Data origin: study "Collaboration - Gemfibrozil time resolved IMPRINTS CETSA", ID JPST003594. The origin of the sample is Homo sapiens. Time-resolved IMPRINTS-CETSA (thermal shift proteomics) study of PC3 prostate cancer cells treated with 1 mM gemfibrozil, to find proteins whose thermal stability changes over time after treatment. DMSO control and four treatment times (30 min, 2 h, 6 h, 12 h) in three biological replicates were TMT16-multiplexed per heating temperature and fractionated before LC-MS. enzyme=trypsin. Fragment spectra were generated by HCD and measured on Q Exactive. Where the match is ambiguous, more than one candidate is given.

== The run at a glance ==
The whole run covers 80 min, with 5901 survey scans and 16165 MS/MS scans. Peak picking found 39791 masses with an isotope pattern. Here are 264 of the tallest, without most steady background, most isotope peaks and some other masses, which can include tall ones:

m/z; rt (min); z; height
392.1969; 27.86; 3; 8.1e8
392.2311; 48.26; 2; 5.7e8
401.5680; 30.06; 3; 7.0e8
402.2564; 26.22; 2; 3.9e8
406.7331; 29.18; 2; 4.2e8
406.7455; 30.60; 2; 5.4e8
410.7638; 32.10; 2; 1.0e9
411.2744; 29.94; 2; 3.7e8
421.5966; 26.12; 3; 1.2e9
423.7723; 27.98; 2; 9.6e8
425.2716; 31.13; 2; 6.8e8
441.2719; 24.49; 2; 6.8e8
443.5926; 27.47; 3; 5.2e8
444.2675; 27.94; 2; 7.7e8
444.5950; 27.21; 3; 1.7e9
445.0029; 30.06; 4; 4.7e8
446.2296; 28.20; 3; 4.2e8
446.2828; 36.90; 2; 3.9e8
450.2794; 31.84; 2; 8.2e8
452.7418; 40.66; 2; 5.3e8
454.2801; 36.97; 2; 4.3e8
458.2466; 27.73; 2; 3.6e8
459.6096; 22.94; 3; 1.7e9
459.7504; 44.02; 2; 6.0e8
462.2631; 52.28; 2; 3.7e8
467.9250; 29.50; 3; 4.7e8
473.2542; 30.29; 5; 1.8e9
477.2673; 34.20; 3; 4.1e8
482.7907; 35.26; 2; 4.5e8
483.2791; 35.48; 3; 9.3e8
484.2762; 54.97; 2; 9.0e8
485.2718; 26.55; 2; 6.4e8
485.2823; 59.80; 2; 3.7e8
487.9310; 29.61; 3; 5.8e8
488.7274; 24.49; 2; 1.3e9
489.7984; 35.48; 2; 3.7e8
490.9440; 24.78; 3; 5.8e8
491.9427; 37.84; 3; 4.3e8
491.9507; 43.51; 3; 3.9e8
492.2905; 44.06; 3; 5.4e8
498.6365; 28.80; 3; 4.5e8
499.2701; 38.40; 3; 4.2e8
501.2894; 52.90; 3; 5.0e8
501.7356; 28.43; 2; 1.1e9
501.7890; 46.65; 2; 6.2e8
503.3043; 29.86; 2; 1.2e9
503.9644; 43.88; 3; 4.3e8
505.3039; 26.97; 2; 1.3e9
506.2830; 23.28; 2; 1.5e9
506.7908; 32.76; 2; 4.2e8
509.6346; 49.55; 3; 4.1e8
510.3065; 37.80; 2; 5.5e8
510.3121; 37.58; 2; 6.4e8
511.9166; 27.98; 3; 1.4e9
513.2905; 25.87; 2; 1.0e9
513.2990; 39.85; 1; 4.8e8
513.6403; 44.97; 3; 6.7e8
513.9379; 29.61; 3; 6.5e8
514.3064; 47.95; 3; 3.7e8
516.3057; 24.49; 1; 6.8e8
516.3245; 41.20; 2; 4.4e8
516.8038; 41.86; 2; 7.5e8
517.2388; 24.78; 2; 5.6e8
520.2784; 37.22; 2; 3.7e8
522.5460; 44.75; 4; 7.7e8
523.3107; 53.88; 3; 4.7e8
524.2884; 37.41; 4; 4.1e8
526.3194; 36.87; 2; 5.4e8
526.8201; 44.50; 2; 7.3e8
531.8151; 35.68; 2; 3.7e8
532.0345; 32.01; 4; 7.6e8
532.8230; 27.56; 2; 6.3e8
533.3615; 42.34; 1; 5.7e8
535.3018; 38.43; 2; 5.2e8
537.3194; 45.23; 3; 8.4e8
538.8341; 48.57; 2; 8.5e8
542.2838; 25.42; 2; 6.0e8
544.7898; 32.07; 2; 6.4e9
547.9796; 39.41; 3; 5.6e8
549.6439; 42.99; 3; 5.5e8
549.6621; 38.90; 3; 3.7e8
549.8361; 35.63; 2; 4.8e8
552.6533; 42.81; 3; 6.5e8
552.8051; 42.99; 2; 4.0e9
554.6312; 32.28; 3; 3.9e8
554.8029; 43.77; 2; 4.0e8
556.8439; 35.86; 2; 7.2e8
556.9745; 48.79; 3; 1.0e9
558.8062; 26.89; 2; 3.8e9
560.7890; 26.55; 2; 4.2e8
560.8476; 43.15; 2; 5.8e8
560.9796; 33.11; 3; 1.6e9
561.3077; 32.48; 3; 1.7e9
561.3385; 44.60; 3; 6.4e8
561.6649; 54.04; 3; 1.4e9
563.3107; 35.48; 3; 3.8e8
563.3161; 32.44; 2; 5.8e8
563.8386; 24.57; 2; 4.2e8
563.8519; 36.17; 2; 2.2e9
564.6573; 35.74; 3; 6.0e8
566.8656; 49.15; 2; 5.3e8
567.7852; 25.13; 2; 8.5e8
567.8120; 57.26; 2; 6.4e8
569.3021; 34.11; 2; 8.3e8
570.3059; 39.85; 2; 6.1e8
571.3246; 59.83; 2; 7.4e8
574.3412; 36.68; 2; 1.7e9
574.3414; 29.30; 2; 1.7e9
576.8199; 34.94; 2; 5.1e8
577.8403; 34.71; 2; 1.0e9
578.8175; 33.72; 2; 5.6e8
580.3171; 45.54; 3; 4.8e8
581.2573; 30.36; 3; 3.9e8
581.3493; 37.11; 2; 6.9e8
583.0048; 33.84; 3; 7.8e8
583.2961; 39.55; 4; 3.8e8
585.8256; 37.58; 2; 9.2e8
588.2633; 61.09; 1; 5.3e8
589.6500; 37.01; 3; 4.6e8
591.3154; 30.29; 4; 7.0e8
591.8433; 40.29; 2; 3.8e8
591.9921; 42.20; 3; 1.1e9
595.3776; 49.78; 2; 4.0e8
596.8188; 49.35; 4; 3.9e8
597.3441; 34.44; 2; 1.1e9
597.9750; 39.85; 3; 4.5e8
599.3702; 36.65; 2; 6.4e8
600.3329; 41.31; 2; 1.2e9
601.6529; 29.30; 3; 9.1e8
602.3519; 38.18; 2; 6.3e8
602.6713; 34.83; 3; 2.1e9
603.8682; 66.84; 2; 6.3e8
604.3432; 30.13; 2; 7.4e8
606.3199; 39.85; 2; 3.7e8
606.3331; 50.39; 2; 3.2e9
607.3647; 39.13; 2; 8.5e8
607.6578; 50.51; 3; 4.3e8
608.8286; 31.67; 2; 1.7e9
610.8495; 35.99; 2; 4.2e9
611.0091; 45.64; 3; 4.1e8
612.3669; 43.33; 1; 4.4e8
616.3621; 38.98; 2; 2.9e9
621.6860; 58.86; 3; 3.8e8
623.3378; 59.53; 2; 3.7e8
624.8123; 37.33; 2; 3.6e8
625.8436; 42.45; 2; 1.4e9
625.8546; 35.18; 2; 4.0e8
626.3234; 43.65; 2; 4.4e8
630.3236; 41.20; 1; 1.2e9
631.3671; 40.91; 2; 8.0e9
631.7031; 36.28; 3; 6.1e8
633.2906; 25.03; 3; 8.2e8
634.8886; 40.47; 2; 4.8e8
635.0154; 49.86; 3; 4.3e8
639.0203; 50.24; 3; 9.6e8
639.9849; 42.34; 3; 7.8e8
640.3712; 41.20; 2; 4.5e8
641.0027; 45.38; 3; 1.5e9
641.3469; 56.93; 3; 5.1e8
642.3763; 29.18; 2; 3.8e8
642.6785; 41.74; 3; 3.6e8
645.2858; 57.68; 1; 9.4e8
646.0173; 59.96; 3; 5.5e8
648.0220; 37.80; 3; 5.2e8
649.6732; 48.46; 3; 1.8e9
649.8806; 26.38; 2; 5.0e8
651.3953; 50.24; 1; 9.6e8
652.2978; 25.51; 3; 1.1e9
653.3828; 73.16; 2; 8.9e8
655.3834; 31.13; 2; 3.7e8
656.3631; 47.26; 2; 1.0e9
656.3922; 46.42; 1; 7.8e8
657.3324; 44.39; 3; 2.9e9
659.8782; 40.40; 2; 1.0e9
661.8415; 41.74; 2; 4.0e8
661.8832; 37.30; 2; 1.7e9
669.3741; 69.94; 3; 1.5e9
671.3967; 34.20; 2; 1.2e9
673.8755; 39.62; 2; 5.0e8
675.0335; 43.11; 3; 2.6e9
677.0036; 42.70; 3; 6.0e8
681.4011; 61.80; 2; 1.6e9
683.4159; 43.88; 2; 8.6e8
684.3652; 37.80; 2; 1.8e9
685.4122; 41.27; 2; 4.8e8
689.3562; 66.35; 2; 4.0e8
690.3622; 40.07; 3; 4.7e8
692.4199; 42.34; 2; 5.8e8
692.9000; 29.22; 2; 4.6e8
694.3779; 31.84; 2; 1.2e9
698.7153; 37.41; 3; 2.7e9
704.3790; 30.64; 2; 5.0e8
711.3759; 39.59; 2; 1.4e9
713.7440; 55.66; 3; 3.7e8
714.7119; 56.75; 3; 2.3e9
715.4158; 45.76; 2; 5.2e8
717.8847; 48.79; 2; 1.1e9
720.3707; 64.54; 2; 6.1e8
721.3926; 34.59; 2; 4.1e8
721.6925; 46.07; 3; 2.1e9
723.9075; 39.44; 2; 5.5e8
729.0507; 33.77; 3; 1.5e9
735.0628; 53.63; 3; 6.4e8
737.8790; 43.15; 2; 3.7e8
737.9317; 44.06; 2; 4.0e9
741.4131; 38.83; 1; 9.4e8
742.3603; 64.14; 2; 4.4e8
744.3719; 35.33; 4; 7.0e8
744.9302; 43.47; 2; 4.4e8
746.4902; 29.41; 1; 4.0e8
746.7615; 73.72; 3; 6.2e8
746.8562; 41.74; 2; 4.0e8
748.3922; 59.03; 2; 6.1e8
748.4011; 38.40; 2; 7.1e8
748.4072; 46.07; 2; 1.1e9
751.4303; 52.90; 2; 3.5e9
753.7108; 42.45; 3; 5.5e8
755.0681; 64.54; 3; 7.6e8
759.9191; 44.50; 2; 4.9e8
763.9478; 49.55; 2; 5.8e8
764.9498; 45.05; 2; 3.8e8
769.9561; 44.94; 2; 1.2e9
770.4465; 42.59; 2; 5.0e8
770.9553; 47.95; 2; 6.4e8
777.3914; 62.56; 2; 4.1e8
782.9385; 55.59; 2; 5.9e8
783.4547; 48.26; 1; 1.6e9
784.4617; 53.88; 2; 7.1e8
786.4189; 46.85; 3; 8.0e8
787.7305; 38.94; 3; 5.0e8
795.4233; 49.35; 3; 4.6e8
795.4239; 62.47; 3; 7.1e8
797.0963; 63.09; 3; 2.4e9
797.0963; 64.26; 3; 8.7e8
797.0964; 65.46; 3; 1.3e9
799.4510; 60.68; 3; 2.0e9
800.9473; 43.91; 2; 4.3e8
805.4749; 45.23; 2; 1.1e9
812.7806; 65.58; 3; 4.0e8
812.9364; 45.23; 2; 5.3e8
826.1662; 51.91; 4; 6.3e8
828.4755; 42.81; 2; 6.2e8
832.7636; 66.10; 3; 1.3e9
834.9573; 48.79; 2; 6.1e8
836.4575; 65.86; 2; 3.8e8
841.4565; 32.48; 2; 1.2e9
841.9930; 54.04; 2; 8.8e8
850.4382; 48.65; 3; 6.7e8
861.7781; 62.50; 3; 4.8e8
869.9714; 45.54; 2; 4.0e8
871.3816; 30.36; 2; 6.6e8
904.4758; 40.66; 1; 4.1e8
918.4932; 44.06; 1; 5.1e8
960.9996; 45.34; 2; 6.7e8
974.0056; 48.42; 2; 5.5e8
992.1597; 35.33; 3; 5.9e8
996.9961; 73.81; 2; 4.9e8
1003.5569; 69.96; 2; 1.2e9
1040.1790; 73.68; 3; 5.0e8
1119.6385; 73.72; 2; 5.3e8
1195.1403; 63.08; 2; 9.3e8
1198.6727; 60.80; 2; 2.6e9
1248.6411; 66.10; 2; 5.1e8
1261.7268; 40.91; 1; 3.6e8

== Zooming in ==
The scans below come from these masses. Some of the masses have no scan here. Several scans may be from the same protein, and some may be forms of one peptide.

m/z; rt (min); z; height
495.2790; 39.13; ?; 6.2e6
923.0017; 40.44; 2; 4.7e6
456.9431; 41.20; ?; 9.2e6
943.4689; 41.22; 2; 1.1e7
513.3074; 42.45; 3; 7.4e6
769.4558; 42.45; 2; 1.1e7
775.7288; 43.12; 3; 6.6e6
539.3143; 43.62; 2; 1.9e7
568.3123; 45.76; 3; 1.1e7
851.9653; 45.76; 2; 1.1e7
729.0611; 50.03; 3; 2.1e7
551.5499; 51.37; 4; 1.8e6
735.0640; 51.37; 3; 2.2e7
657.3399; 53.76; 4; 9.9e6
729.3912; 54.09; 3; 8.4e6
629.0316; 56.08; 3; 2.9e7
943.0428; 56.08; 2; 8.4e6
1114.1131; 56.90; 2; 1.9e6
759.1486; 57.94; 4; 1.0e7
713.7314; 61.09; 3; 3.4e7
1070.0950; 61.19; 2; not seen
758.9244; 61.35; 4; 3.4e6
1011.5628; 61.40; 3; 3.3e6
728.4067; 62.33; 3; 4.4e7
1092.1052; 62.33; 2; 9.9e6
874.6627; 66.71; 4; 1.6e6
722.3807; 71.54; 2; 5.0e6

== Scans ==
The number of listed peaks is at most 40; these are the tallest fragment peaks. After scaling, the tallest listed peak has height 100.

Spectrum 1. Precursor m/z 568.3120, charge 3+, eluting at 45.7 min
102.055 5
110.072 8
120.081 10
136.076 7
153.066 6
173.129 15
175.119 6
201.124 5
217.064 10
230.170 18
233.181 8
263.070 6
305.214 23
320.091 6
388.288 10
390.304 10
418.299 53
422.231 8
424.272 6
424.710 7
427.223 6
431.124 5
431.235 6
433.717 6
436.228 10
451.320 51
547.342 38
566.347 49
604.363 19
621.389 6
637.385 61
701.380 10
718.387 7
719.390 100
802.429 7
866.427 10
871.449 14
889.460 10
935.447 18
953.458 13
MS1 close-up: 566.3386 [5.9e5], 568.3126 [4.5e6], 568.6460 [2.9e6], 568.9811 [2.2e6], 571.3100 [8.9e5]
Peak annotations: 719.390 = b4+ | 637.385 = y3+ | 418.299 = b1+ | 451.320 = y1+ | 566.347 = y2+ | 547.342 = b2+ | 305.214 = cleaved tag | 604.363 = b3+ | 935.447 = b6-H2O+ | 173.129 = int(SL-CO) | 953.458 = b6+ | 390.304 = a1+ | 866.427 = b5+ | 701.380 = b4-H2O+ | 889.460 = b6-CH4SO+ | 802.429 = b5-CH4SO+ | 263.070 = int(DM[+15.9949]) | 320.091 = int(GDM[+15.9949]) | 201.124 = int(SL) | 102.055 = Imm-E
What it could be: {"[+304.2071]-LEGDM[+15.9949]SLADK[+304.2071]": 0.99}

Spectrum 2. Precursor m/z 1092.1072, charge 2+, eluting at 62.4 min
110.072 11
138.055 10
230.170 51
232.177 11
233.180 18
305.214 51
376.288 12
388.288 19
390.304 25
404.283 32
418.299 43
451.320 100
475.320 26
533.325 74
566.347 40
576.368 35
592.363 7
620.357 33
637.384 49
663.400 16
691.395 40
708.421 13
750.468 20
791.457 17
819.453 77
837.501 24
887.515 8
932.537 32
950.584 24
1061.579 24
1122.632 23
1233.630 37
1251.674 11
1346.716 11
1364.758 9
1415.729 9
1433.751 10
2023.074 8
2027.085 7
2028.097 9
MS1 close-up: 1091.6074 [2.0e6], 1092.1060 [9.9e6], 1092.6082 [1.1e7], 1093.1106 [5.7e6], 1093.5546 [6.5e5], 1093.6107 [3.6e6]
Peak annotations: 451.320 = y1+ | 819.453 = b5+ | 533.325 = b2+ | 305.214 = cleaved tag | 637.384 = y3+ | 418.299 = b1+ | 691.395 = b4+ | 566.347 = y2+ | 1233.630 = b9+ | 620.357 = b3+ | 932.537 = b6+ | 390.304 = a1+ | 837.501 = y5+ | 950.584 = y6+ | 1061.579 = b7+ | 1122.632 = y8+ | 750.468 = y4+ | 791.457 = a5+ | 663.400 = a4+ | 1346.716 = b10+ | 1251.674 = y9+ | 1433.751 = b11+ | 1415.729 = b11-H2O+ | 1364.758 = y10+ | 592.363 = a3+
What it could be: {"[+304.2071]-LDSAQLEGDLSLADK[+304.2071]": 0.99}

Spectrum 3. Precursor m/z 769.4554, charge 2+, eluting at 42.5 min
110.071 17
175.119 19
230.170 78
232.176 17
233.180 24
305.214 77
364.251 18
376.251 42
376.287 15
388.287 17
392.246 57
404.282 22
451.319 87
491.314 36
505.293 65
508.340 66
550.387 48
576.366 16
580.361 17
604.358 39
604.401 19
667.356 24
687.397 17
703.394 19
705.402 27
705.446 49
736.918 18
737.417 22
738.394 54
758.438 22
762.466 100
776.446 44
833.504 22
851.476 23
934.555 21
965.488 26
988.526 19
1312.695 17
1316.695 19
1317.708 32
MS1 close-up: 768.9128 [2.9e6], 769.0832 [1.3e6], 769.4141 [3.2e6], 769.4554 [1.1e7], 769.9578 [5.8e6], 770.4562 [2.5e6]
Peak annotations: 762.466 = y4+ | 451.319 = y1+ | 305.214 = cleaved tag | 505.293 = b2+ | 550.387 = y2+ | 776.446 = b5+ | 376.251 = b1+ | 604.358 = b3+ | 705.402 = b4+ | 758.438 = b5-H2O+ | 833.504 = y5+ | 934.555 = y6+ | 988.526 = b7+ | 687.397 = b4-H2O+ | 576.366 = a3+
What it could be: {"[+304.2071]-AEVTAPDVK[+304.2071]": 0.99}

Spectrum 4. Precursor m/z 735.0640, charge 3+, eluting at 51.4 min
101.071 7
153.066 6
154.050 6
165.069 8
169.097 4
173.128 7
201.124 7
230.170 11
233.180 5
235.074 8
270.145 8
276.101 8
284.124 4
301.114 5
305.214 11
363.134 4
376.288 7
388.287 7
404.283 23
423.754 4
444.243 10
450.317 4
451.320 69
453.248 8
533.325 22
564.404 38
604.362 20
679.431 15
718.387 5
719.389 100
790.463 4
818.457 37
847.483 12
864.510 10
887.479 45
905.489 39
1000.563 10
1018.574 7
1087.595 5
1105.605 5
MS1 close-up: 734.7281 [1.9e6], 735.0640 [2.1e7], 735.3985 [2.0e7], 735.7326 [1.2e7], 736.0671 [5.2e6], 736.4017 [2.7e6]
Peak annotations: 719.389 = b4+ | 451.320 = y1+ | 887.479 = b6-H2O+ | 905.489 = b6+ | 564.404 = y2+ | 818.457 = b5+ | 404.283 = b1+ | 533.325 = b2+ | 604.362 = b3+ | 679.431 = y3+ | 847.483 = y5-NH3+ | 305.214 = cleaved tag | 864.510 = y5+ | 1000.563 = b7-H2O+ | 235.074 = int(SM[+15.9949]) | 276.101 = int(M[+15.9949]Q) | 1018.574 = b7+ | 201.124 = int(SL) | 173.128 = int(SL-CO) | 376.288 = a1+ | 101.071 = Imm-Q | 1087.595 = b8-H2O+ | 301.114 = int(QGD) | 1105.605 = b8+ | 423.754 = y5-H2O++ | 790.463 = a5+ | 363.134 = int(SM[+15.9949]Q)
What it could be: {"[+304.2071]-VEADVSLSSM[+15.9949]QGDLK[+304.2071]": 0.99}

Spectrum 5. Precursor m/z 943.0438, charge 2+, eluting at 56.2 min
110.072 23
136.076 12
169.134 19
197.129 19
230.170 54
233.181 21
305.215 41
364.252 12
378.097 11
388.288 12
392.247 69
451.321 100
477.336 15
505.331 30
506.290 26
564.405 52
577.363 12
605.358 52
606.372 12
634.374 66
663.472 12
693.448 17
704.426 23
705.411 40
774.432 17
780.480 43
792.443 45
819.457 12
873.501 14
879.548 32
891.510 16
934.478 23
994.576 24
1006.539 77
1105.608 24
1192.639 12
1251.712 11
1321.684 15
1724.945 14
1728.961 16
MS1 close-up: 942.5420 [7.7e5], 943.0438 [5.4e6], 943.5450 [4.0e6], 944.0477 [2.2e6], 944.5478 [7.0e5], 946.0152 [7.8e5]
Peak annotations: 451.321 = y1+ | 1006.539 = b7+ | 392.247 = b1+ | 634.374 = b3+ | 564.405 = y2+ | 792.443 = b5+ | 780.480 = y4+ | 305.215 = cleaved tag | 705.411 = b4+ | 879.548 = y5+ | 505.331 = b2+ | 994.576 = y6+ | 1105.608 = b8+ | 774.432 = b5-H2O+ | 693.448 = y3+ | 891.510 = b6+ | 1321.684 = b10+ | 477.336 = a2+ | 873.501 = b6-H2O+ | 364.252 = a1+ | 1192.639 = b9+ | 1251.712 = y9+
What it could be: {"[+304.2071]-SIEASVDVSELK[+304.2071]": 0.99}

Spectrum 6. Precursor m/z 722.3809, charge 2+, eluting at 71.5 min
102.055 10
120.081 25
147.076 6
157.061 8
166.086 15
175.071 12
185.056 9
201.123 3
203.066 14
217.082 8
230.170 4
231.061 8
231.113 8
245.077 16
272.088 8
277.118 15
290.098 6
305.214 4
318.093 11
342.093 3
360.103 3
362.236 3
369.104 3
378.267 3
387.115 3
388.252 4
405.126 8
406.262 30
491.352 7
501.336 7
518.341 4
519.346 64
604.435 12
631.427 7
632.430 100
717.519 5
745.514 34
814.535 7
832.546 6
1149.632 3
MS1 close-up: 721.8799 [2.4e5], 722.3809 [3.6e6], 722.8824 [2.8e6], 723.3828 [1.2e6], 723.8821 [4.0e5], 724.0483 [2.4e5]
Peak annotations: 632.430 = b3+ | 519.346 = b2+ | 745.514 = b4+ | 406.262 = b1+ | 120.081 = Imm-F | 245.077 = int(DE) | 166.086 = y1+ | 277.118 = y2-H2O+ | 203.066 = int(SD) | 604.435 = a3+ | 175.071 = int(SS) | 318.093 = int(SDD) | 102.055 = Imm-E | 185.056 = int(SD-H2O) | 405.126 = int(SSDD) | 217.082 = int(DE-CO) | 231.061 = int(DD) | 157.061 = int(SS-H2O) | 272.088 = int(SSD-H2O) | 491.352 = a2+ | 814.535 = b5-H2O+ | 501.336 = b2-H2O+ | 832.546 = b5+ | 290.098 = int(SSD) | 147.076 = int(SS-CO) | 717.519 = a4+ | 305.214 = cleaved tag | 360.103 = int(DDE) | 201.123 = int(LS) | 342.093 = int(DDE-H2O) | 378.267 = a1+ | 1149.632 = b8+
What it could be: {"[+304.2071]-TLLLSSDDEF": 0.99}

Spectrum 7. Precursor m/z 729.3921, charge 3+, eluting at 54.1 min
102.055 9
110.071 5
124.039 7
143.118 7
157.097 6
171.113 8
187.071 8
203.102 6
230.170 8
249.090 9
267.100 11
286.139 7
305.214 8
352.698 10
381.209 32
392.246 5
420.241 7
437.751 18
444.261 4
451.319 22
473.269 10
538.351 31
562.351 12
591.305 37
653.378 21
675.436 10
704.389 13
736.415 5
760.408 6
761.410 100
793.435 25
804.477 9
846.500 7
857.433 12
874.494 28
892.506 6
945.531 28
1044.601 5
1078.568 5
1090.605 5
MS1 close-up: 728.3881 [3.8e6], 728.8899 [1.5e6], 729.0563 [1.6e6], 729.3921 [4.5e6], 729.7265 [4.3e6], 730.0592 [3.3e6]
Peak annotations: 761.410 = b5+ | 591.305 = b3+ | 538.351 = y2+ | 945.531 = b7+ | 874.494 = b6+ | 793.435 = y5-CH4SO+ | 451.319 = y1+ | 653.378 = y3+ | 704.389 = b4+ | 857.433 = y5+ | 102.055 = Imm-E | 187.071 = int(GE) | 171.113 = int(LG) | 305.214 = cleaved tag | 846.500 = a6+ | 286.139 = int(VGE) | 420.241 = b1+ | 143.118 = int(LG-CO) | 157.097 = int(VG) | 892.506 = y6-CH4SO+ | 736.415 = y4-CH4SO+ | 1078.568 = y8-CH4SO+ | 392.246 = a1+ | 1044.601 = b8+
What it could be: {"[+304.2071]-DGNLGLAVGEVGM[+15.9949]DSK[+304.2071]": 0.99}

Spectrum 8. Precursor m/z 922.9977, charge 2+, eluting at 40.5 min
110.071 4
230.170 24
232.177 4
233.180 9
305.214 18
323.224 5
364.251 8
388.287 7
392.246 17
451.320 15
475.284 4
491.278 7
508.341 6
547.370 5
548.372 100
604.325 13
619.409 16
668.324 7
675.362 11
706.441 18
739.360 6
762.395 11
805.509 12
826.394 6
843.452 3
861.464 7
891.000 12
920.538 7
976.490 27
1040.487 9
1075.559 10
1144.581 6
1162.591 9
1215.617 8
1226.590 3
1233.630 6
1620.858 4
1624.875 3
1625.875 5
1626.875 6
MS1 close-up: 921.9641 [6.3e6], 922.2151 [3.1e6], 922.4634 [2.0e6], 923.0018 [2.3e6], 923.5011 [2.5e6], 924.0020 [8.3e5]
Peak annotations: 548.372 = y2+ | 976.490 = b7-CH4SO+ | 706.441 = y4+ | 305.214 = cleaved tag | 392.246 = b1+ | 619.409 = y3+ | 451.320 = y1+ | 604.325 = b3-CH4SO+ | 805.509 = y5+ | 891.000 = precursor-CH4SO++ | 675.362 = b4-CH4SO+ | 762.395 = b5-CH4SO+ | 1075.559 = b8-CH4SO+ | 1040.487 = b7+ | 1162.591 = b9-CH4SO+ | 364.251 = a1+ | 920.538 = y6+ | 861.464 = b6-CH4SO+ | 668.324 = b3+ | 739.360 = b4+ | 1233.630 = b10-CH4SO+ | 826.394 = b5+ | 475.284 = b2-CH4SO+ | 1226.590 = b9+
What it could be: {"[+304.2071]-SM[+15.9949]EASVDVSAPK[+304.2071]": 0.99}

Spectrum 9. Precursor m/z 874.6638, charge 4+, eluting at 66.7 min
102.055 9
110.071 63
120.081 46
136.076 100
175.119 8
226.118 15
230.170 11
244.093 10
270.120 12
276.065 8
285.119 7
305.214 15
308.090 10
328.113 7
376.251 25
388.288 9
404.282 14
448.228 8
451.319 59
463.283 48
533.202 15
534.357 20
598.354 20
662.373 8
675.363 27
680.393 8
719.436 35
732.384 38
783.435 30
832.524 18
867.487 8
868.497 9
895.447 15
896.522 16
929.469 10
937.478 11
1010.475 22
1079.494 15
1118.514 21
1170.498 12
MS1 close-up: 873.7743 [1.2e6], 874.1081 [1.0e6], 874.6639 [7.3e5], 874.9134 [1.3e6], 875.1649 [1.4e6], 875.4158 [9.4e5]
Peak annotations: 136.076 = Imm-Y | 451.319 = y1+ | 463.283 = b2+ | 120.081 = Imm-F | 732.384 = b5+ | 719.436 = y4-CH4SO+ | 783.435 = y4+ | 675.363 = b4+ | 376.251 = b1+ | 1010.475 = b7+ | 598.354 = y2+ | 534.357 = y2-CH4SO+ | 832.524 = y5-CH4SO+ | 896.522 = y5+ | 305.214 = cleaved tag | 895.447 = b6+ | 1170.498 = b8+ | 244.093 = int(GGE) | 102.055 = Imm-E | 276.065 = int(DC[+57.0215])
What it could be: {"[+304.2071]-ASPDGYDC[+57.0215]YFDNVGGEFSNTVIGQM[+15.9949]K[+304.2071]": 0.90}

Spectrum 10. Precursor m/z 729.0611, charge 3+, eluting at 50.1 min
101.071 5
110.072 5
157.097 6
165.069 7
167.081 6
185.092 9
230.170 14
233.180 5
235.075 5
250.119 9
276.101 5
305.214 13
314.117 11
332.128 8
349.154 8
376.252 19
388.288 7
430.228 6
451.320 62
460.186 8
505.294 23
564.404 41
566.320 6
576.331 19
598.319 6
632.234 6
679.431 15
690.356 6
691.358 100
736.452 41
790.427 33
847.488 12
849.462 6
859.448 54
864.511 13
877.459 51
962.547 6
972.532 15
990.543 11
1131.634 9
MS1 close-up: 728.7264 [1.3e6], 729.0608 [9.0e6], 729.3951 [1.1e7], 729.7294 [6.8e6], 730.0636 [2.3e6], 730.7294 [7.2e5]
Peak annotations: 691.358 = b4+ | 451.320 = y1+ | 859.448 = b6-H2O+ | 877.459 = b6+ | 736.452 = y4+ | 564.404 = y2+ | 790.427 = b5+ | 505.294 = b2+ | 376.252 = b1+ | 576.331 = b3+ | 972.532 = b7-H2O+ | 679.431 = y3+ | 305.214 = cleaved tag | 864.511 = y5+ | 847.488 = y5-NH3+ | 314.117 = int(PSM[+15.9949]-H2O) | 990.543 = b7+ | 185.092 = int(PS) | 1131.634 = y8-CH4SO+ | 332.128 = int(PSM[+15.9949]) | 460.186 = int(PSM[+15.9949]Q) | 632.234 = int(PSM[+15.9949]QGD) | 566.320 = y8-CH4SO++ | 157.097 = int(PS-CO) | 962.547 = a7+ | 598.319 = y8++ | 167.081 = int(PS-H2O) | 849.462 = a6+ | 276.101 = int(M[+15.9949]Q) | 101.071 = Imm-Q | 235.075 = int(SM[+15.9949])
What it could be: {"[+304.2071]-AEADVSLPSM[+15.9949]QGDLK[+304.2071]": 0.99}

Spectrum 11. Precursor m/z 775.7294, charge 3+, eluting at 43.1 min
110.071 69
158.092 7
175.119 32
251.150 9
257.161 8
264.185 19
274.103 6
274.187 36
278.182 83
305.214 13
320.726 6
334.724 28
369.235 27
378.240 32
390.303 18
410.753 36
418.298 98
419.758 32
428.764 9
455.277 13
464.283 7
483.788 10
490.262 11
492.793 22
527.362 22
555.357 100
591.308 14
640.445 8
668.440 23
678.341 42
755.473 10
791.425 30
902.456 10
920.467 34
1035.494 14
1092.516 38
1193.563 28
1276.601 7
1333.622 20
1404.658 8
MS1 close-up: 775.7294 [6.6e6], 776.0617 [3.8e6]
Peak annotations: 555.357 = b2+ | 418.298 = b1+ | 278.182 = b2++ | 110.071 = Imm-H | 678.341 = y6+ | 1092.516 = y10+ | 274.187 = y2+ | 920.467 = y8+ | 419.758 = b5-H2O++ | 378.240 = b4++ | 175.119 = y1+ | 791.425 = y7+ | 334.724 = b3++ | 1193.563 = y11+ | 369.235 = b4-H2O++ | 668.440 = b3+ | 492.793 = b7++ | 527.362 = a2+ | 1333.622 = y13-CH4SO+ | 390.303 = a1+ | 1035.494 = y9+ | 591.308 = y5+ | 305.214 = cleaved tag | 455.277 = b6-H2O++ | 490.262 = y4+ | 902.456 = y8-H2O+ | 483.788 = b7-H2O++ | 755.473 = b4+ | 428.764 = b5++ | 251.150 = int(HL) | 1404.658 = y14-CH4SO+ | 257.161 = y2-NH3+ | 640.445 = a3+ | 158.092 = y1-NH3+ | 464.283 = b6++ | 1276.601 = y12-CH4SO+ | 274.103 = int(TGD)
What it could be: {"[+304.2071]-LHLSTAGM[+15.9949]TGDELSTSEVR as its M+1 isotope": 0.99}

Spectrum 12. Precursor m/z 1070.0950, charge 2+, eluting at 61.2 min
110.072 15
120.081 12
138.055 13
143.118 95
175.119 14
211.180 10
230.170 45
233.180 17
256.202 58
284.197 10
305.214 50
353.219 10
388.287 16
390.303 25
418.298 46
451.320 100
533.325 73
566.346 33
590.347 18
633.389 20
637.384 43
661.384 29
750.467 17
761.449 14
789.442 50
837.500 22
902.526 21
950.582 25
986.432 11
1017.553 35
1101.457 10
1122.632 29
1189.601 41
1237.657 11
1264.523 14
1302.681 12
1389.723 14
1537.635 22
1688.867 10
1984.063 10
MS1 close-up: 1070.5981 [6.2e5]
Peak annotations: 451.320 = y1+ | 533.325 = b2+ | 305.214 = cleaved tag | 789.442 = b5+ | 418.298 = b1+ | 637.384 = y3+ | 1189.601 = b9+ | 1017.553 = b7+ | 566.346 = y2+ | 661.384 = b4+ | 1122.632 = y8+ | 950.582 = y6+ | 390.303 = a1+ | 837.500 = y5+ | 902.526 = b6+ | 633.389 = a4+ | 590.347 = b3+ | 750.467 = y4+ | 1389.723 = b11+ | 761.449 = a5+ | 1302.681 = b10+ | 1237.657 = y9+ | 1688.867 = b14+
What it could be: {"[+304.2071]-LDGAQLDGDLSLADK[+304.2071]": 0.99}

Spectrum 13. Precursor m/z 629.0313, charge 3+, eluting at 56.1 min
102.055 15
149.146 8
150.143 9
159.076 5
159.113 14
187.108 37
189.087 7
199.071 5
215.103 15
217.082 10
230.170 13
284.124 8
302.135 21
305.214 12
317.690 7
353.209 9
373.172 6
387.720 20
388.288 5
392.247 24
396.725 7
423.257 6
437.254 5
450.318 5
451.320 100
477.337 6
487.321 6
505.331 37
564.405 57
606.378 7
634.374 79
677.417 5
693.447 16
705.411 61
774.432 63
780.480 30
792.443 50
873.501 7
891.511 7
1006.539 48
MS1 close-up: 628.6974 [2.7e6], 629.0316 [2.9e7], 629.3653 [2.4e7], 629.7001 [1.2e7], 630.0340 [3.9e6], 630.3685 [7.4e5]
The same neutral mass as scan 5, in a different charge state and at about the same time. Shared peaks include that scan's b4+, b5+, b6+, b7+, y1+, y2+, y3+ and y4+.
Peak annotations: 451.320 = y1+ | 634.374 = b3+ | 774.432 = b5-H2O+ | 705.411 = b4+ | 564.405 = y2+ | 792.443 = b5+ | 1006.539 = b7+ | 187.108 = int(SV) | 505.331 = b2+ | 780.480 = y4+ | 392.247 = b1+ | 302.135 = int(SVD) | 693.447 = y3+ | 215.103 = int(VD) | 102.055 = Imm-E | 159.113 = int(SV-CO) | 305.214 = cleaved tag | 217.082 = int(SE) | 284.124 = int(SVD-H2O) | 189.087 = int(SE-CO) | 891.511 = b6+ | 873.501 = b6-H2O+ | 606.378 = a3+ | 373.172 = int(ASVD) | 487.321 = b2-H2O+ | 477.337 = a2+ | 677.417 = a4+ | 159.076 = int(AS) | 199.071 = int(SE-H2O)
What it could be: {"[+304.2071]-SIEASVDVSELK[+304.2071]": 0.99}

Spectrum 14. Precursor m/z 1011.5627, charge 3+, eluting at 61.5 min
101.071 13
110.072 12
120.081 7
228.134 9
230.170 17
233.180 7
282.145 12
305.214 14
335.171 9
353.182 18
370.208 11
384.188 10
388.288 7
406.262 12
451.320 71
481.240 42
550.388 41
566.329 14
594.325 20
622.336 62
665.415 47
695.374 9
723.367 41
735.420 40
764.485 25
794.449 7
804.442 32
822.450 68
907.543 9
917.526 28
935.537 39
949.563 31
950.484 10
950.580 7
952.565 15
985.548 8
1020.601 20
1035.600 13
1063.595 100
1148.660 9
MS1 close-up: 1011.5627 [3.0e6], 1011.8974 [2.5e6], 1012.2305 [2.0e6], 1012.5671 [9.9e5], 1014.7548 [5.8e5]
Peak annotations: 1063.595 = b7+ | 451.320 = y1+ | 822.450 = b5+ | 622.336 = b3+ | 665.415 = y3+ | 481.240 = int(PPSAQ) | 550.388 = y2+ | 735.420 = b4+ | 935.537 = b6+ | 804.442 = b5-H2O+ | 949.563 = y6+ | 917.526 = b6-H2O+ | 764.485 = y4+ | 1020.601 = y7+ | 594.325 = int(PPSAQL) | 353.182 = int(PPSA) | 305.214 = cleaved tag | 1035.600 = a7+ | 101.071 = Imm-Q | 282.145 = int(PPS) | 406.262 = b1+ | 384.188 = int(PSAQ) | 228.134 = int(VQ) | 1148.660 = y8+ | 907.543 = a6+ | 985.548 = y16++
What it could be: {"[+304.2071]-TTDISIQPPSAQLEVQAGQVDVK[+304.2071]": 0.99}

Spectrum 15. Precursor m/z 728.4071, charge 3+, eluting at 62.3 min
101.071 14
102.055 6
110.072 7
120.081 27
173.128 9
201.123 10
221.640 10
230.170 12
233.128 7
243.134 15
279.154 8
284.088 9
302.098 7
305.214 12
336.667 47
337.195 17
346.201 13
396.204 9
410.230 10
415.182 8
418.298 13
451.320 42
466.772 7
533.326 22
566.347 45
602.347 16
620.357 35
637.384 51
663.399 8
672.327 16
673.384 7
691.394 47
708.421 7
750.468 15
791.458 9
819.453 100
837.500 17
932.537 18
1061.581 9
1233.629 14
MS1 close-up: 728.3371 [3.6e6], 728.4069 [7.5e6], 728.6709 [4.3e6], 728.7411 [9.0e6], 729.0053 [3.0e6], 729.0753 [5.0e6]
Same neutral mass as scan 2, at another charge and at about the same time. The peaks in common include that scan's b6+, b7+, b9+, y1+, y2+, y3+, y4+ and y5+.
Peak annotations: 819.453 = b5+ | 637.384 = y3+ | 691.394 = b4+ | 566.347 = y2+ | 451.320 = y1+ | 620.357 = b3+ | 533.326 = b2+ | 932.537 = b6+ | 837.500 = y5+ | 602.347 = b3-H2O+ | 750.468 = y4+ | 243.134 = int(LE) | 101.071 = Imm-Q | 1233.629 = b9+ | 418.298 = b1+ | 305.214 = cleaved tag | 201.123 = int(LS) | 173.128 = int(LS-CO) | 791.458 = a5+ | 1061.581 = b7+ | 284.088 = int(EGD-H2O) | 663.399 = a4+ | 415.182 = int(LEGD) | 302.098 = int(EGD) | 673.384 = b4-H2O+ | 102.055 = Imm-E
What it could be: {"[+304.2071]-LDSAQLEGDLSLADK[+304.2071]": 0.99}

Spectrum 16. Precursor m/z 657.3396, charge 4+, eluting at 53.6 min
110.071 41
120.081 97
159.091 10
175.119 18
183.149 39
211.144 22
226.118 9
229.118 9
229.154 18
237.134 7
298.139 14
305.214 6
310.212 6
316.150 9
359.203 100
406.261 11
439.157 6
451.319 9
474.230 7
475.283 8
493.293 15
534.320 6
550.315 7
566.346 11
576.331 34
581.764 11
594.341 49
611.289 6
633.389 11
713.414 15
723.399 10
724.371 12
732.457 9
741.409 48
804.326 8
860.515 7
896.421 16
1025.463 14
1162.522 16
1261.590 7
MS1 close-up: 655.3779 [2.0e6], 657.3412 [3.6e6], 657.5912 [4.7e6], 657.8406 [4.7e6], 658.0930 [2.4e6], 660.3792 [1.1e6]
Peak annotations: 359.203 = y3+ | 120.081 = Imm-F | 594.341 = b3+ | 741.409 = b4+ | 110.071 = Imm-H | 183.149 = int(PI-CO) | 576.331 = b3-H2O+ | 211.144 = int(PI) | 175.119 = y1+ | 1162.522 = y10+ | 896.421 = y8+ | 713.414 = a4+ | 493.293 = b2+ | 1025.463 = y9+ | 298.139 = int(VES-H2O) | 724.371 = y6+ | 581.764 = y10++ | 566.346 = a3+ | 406.261 = b1+ | 723.399 = b4-H2O+ | 229.118 = int(VE) | 316.150 = int(VES) | 475.283 = b2-H2O+ | 1261.590 = y11+ | 474.230 = y4+ | 237.134 = int(VH) | 305.214 = cleaved tag | 310.212 = int(PIV) | 611.289 = y5+ | 439.157 = int(HEGD)
What it could be: {"[+304.2071]-TSTFPIVESVVHEGDLHDPSR": 0.99}

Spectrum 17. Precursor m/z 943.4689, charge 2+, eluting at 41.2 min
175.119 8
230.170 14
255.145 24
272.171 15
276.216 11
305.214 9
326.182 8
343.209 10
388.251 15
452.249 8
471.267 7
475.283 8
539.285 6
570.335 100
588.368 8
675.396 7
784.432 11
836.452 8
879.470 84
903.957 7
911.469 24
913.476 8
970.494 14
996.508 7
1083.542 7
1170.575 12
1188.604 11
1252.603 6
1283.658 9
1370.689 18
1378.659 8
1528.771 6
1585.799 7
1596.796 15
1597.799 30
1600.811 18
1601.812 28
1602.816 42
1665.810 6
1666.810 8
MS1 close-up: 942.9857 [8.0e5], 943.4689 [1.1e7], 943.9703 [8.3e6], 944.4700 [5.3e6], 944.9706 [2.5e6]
Peak annotations: 570.335 = y5+ | 255.145 = y2-NH3+ | 911.469 = precursor-CH4SO++ | 1370.689 = y13-CH4SO+ | 272.171 = y2+ | 1170.575 = y11-CH4SO+ | 784.432 = y7+ | 343.209 = y3+ | 1283.658 = y12-CH4SO+ | 305.214 = cleaved tag | 588.368 = b3-CH4SO+ | 452.249 = b1+ | 175.119 = y1+ | 913.476 = y8+ | 475.283 = b2-CH4SO+ | 326.182 = y3-NH3+ | 1083.542 = y10-CH4SO+ | 471.267 = y4+ | 675.396 = b4-CH4SO+ | 996.508 = y9-CH4SO+ | 539.285 = b2+ | 1252.603 = b9-CH4SO+
What it could be: {"[+304.2071]-M[+15.9949]SLSSM[+15.9949]EVDVQAPR": 0.99}

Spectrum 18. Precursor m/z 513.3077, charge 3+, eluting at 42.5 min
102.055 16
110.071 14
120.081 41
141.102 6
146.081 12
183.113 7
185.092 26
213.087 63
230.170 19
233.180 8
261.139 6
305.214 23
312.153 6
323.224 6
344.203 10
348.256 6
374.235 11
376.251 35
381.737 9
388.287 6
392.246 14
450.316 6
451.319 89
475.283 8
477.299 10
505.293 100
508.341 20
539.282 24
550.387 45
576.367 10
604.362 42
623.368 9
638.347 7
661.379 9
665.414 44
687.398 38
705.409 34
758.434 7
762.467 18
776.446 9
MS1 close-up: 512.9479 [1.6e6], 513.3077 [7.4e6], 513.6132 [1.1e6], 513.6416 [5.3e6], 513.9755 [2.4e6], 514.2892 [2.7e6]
The same neutral mass as scan 3, in a different charge state and at about the same time. The peaks in common include scan 3's b1+, b2+, b3+, b4+, b5+, y1+, y2+ and y4+.
Peak annotations: 505.293 = b2+ | 451.319 = y1+ | 213.087 = int(PD) | 550.387 = y2+ | 665.414 = y3+ | 604.362 = b3+ | 687.398 = b4-H2O+ | 376.251 = b1+ | 705.409 = b4+ | 185.092 = int(PD-CO) | 305.214 = cleaved tag | 762.467 = y4+ | 102.055 = Imm-E | 576.367 = a3+ | 477.299 = a2+ | 381.737 = y4++ | 776.446 = b5+ | 758.434 = b5-H2O+ | 348.256 = a1+ | 312.153 = int(PDV)
What it could be: {"[+304.2071]-AEVTAPDVK[+304.2071]": 0.99}

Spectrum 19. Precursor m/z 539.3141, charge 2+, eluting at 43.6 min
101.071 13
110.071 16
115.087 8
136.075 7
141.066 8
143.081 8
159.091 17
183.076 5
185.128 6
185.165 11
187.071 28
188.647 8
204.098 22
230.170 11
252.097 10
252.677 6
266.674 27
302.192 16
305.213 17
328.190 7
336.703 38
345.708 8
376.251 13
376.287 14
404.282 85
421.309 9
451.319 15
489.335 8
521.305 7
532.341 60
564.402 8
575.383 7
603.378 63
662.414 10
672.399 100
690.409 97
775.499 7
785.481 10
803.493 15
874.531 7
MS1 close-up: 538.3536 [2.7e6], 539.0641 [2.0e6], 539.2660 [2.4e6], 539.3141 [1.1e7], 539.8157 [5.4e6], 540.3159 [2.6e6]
Peak annotations: 672.399 = b4-H2O+ | 690.409 = b4+ | 404.282 = b1+ | 603.378 = b3+ | 532.341 = b2+ | 187.071 = y2-NH3+ | 204.098 = y2+ | 305.213 = cleaved tag | 803.493 = b5+ | 376.287 = a1+ | 101.071 = Imm-Q | 662.414 = a4+ | 785.481 = b5-H2O+ | 115.087 = int(AA-CO) | 143.081 = int(AA) | 575.383 = a3+ | 874.531 = b6+ | 775.499 = a5+ | 185.128 = int(LA)
What it could be: {"[+304.2071]-VQASLAAN": 0.99}

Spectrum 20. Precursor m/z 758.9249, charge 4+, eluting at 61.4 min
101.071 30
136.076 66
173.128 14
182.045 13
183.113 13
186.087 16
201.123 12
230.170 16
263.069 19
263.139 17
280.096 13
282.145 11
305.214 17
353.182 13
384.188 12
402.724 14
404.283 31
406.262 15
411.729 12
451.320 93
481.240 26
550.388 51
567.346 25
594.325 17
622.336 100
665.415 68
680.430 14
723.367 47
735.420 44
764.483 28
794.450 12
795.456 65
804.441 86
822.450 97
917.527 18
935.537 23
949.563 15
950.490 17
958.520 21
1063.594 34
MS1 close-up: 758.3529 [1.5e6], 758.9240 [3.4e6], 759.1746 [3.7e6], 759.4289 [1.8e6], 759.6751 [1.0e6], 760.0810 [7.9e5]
The same neutral mass as scan 14, in a different charge state and at about the same time. Recurring here: scan 14's b5+, b6+, b7+, y1+, y2+, y3+, y4+ and y6+.
Peak annotations: 622.336 = b3+ | 822.450 = b5+ | 451.320 = y1+ | 804.441 = b5-H2O+ | 665.415 = y3+ | 550.388 = y2+ | 735.420 = b4+ | 1063.594 = b7+ | 101.071 = Imm-Q | 764.483 = y4+ | 481.240 = int(PPSAQ) | 935.537 = b6+ | 917.527 = b6-H2O+ | 305.214 = cleaved tag | 594.325 = int(PPSAQL) | 186.087 = int(GQ) | 406.262 = b1+ | 949.563 = y6+ | 173.128 = int(IS-CO) | 353.182 = int(PPSA) | 183.113 = int(IS-H2O) | 384.188 = int(PSAQ) | 201.123 = int(IS) | 282.145 = int(PPS)
What it could be: {"[+304.2071]-TTDISIQPPSAQLEVQAGQVDVK[+304.2071]": 0.99}

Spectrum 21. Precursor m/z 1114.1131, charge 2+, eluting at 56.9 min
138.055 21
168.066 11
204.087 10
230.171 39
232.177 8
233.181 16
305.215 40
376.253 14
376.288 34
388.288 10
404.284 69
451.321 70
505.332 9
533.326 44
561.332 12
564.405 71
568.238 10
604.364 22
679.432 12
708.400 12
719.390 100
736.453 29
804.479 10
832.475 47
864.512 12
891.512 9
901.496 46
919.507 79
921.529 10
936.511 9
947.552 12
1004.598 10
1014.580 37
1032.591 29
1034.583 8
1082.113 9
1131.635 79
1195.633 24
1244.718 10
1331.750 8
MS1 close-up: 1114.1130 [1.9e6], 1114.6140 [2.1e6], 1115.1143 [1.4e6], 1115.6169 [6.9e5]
Peak annotations: 719.390 = b4+ | 1131.635 = y8-CH4SO+ | 919.507 = b6+ | 564.405 = y2+ | 451.321 = y1+ | 404.284 = b1+ | 832.475 = b5+ | 901.496 = b6-H2O+ | 533.326 = b2+ | 305.215 = cleaved tag | 1014.580 = b7-H2O+ | 376.288 = a1+ | 1032.591 = b7+ | 736.453 = y4+ | 1195.633 = y8+ | 604.364 = b3+ | 864.512 = y5+ | 679.432 = y3+ | 947.552 = y6-CH4SO+ | 804.479 = a5+ | 1244.718 = y9-CH4SO+ | 1004.598 = a7+ | 891.512 = a6+ | 1082.113 = precursor-CH4SO++ | 505.332 = a2+ | 1331.750 = y10-CH4SO+ | 1034.583 = y7-CH4SO+
What it could be: {"[+304.2071]-VEADLSLPSM[+15.9949]QGDLK[+304.2071]": 0.99}

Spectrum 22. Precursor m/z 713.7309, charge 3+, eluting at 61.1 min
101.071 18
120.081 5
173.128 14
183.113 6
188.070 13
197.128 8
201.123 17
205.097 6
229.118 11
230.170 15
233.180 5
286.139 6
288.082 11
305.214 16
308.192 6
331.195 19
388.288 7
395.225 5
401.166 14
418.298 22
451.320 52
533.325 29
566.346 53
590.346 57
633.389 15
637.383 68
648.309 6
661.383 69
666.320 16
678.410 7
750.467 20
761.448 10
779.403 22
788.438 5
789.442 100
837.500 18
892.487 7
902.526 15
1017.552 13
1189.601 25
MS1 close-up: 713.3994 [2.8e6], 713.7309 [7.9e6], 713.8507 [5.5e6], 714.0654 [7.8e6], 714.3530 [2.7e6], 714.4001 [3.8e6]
Same neutral mass as scan 12, at another charge and at about the same time. Recurring here: that scan's b6+, b7+, b9+, y1+, y2+, y3+, y4+ and y5+.
Peak annotations: 789.442 = b5+ | 661.383 = b4+ | 637.383 = y3+ | 590.346 = b3+ | 566.346 = y2+ | 451.320 = y1+ | 533.325 = b2+ | 1189.601 = b9+ | 418.298 = b1+ | 750.467 = y4+ | 837.500 = y5+ | 101.071 = Imm-Q | 201.123 = int(LS) | 305.214 = cleaved tag | 633.389 = a4+ | 902.526 = b6+ | 173.128 = int(LS-CO) | 401.166 = int(LDGD) | 1017.552 = b7+ | 288.082 = int(DGD) | 229.118 = int(LD) | 761.448 = a5+ | 183.113 = int(LS-H2O) | 286.139 = int(LDG)
What it could be: {"[+304.2071]-LDGAQLDGDLSLADK[+304.2071]": 0.99}

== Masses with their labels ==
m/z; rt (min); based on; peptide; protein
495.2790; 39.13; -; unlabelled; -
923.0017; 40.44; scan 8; [+304.2071]-SM[+15.9949]EASVDVSAPK[+304.2071]; AHNAK2
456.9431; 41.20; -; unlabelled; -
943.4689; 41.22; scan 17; [+304.2071]-M[+15.9949]SLSSM[+15.9949]EVDVQAPR; AHNAK2
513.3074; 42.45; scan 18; [+304.2071]-AEVTAPDVK[+304.2071]; AHNAK2
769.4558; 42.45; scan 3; [+304.2071]-AEVTAPDVK[+304.2071]; AHNAK2
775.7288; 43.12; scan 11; [+304.2071]-LHLSTAGM[+15.9949]TGDELSTSEVR as its M+1 isotope; AHNAK2
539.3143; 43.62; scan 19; [+304.2071]-VQASLAAN; BTF3
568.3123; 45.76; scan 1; [+304.2071]-LEGDM[+15.9949]SLADK[+304.2071]; AHNAK2
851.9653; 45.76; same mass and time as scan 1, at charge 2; [+304.2071]-LEGDM[+15.9949]SLADK[+304.2071]; AHNAK2
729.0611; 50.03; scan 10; [+304.2071]-AEADVSLPSM[+15.9949]QGDLK[+304.2071]; AHNAK2
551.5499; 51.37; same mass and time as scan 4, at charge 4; [+304.2071]-VEADVSLSSM[+15.9949]QGDLK[+304.2071]; AHNAK2
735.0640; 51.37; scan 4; [+304.2071]-VEADVSLSSM[+15.9949]QGDLK[+304.2071]; AHNAK2
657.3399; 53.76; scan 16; [+304.2071]-TSTFPIVESVVHEGDLHDPSR; AHNAK2
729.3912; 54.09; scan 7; [+304.2071]-DGNLGLAVGEVGM[+15.9949]DSK[+304.2071]; AHNAK2
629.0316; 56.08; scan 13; [+304.2071]-SIEASVDVSELK[+304.2071]; AHNAK2
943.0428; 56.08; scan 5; [+304.2071]-SIEASVDVSELK[+304.2071]; AHNAK2
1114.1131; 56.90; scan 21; [+304.2071]-VEADLSLPSM[+15.9949]QGDLK[+304.2071]; AHNAK2
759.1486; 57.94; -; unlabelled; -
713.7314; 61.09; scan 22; [+304.2071]-LDGAQLDGDLSLADK[+304.2071]; AHNAK2
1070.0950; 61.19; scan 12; [+304.2071]-LDGAQLDGDLSLADK[+304.2071]; AHNAK2
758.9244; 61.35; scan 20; [+304.2071]-TTDISIQPPSAQLEVQAGQVDVK[+304.2071]; AHNAK2
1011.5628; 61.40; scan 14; [+304.2071]-TTDISIQPPSAQLEVQAGQVDVK[+304.2071]; AHNAK2
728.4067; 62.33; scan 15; [+304.2071]-LDSAQLEGDLSLADK[+304.2071]; AHNAK2
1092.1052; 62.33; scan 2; [+304.2071]-LDSAQLEGDLSLADK[+304.2071]; AHNAK2
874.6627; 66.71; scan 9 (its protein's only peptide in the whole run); [+304.2071]-ASPDGYDC[+57.0215]YFDNVGGEFSNTVIGQM[+15.9949]K[+304.2071]; PTGR1 (rests on one peptide)
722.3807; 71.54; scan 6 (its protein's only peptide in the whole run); [+304.2071]-TLLLSSDDEF; TMEM184B (rests on one peptide)

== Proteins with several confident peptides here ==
- Scans 1, 2, 3, 4, 5, 7, 8, 10, 11, 12, 13, 14, 15, 16, 17, 18, 20, 21 and 22: 14 peptides of Protein AHNAK2 (AHNAK2, Q8IVF2). These scans cover residues 693-704, 785-807, 863-877, 1028-1042, 1305-1319, 2300-2309, 2693-2715, 2831-2842, 3338-3352, 3780-3794, 4662-4698 and 5280-5298 of its 5795 residues.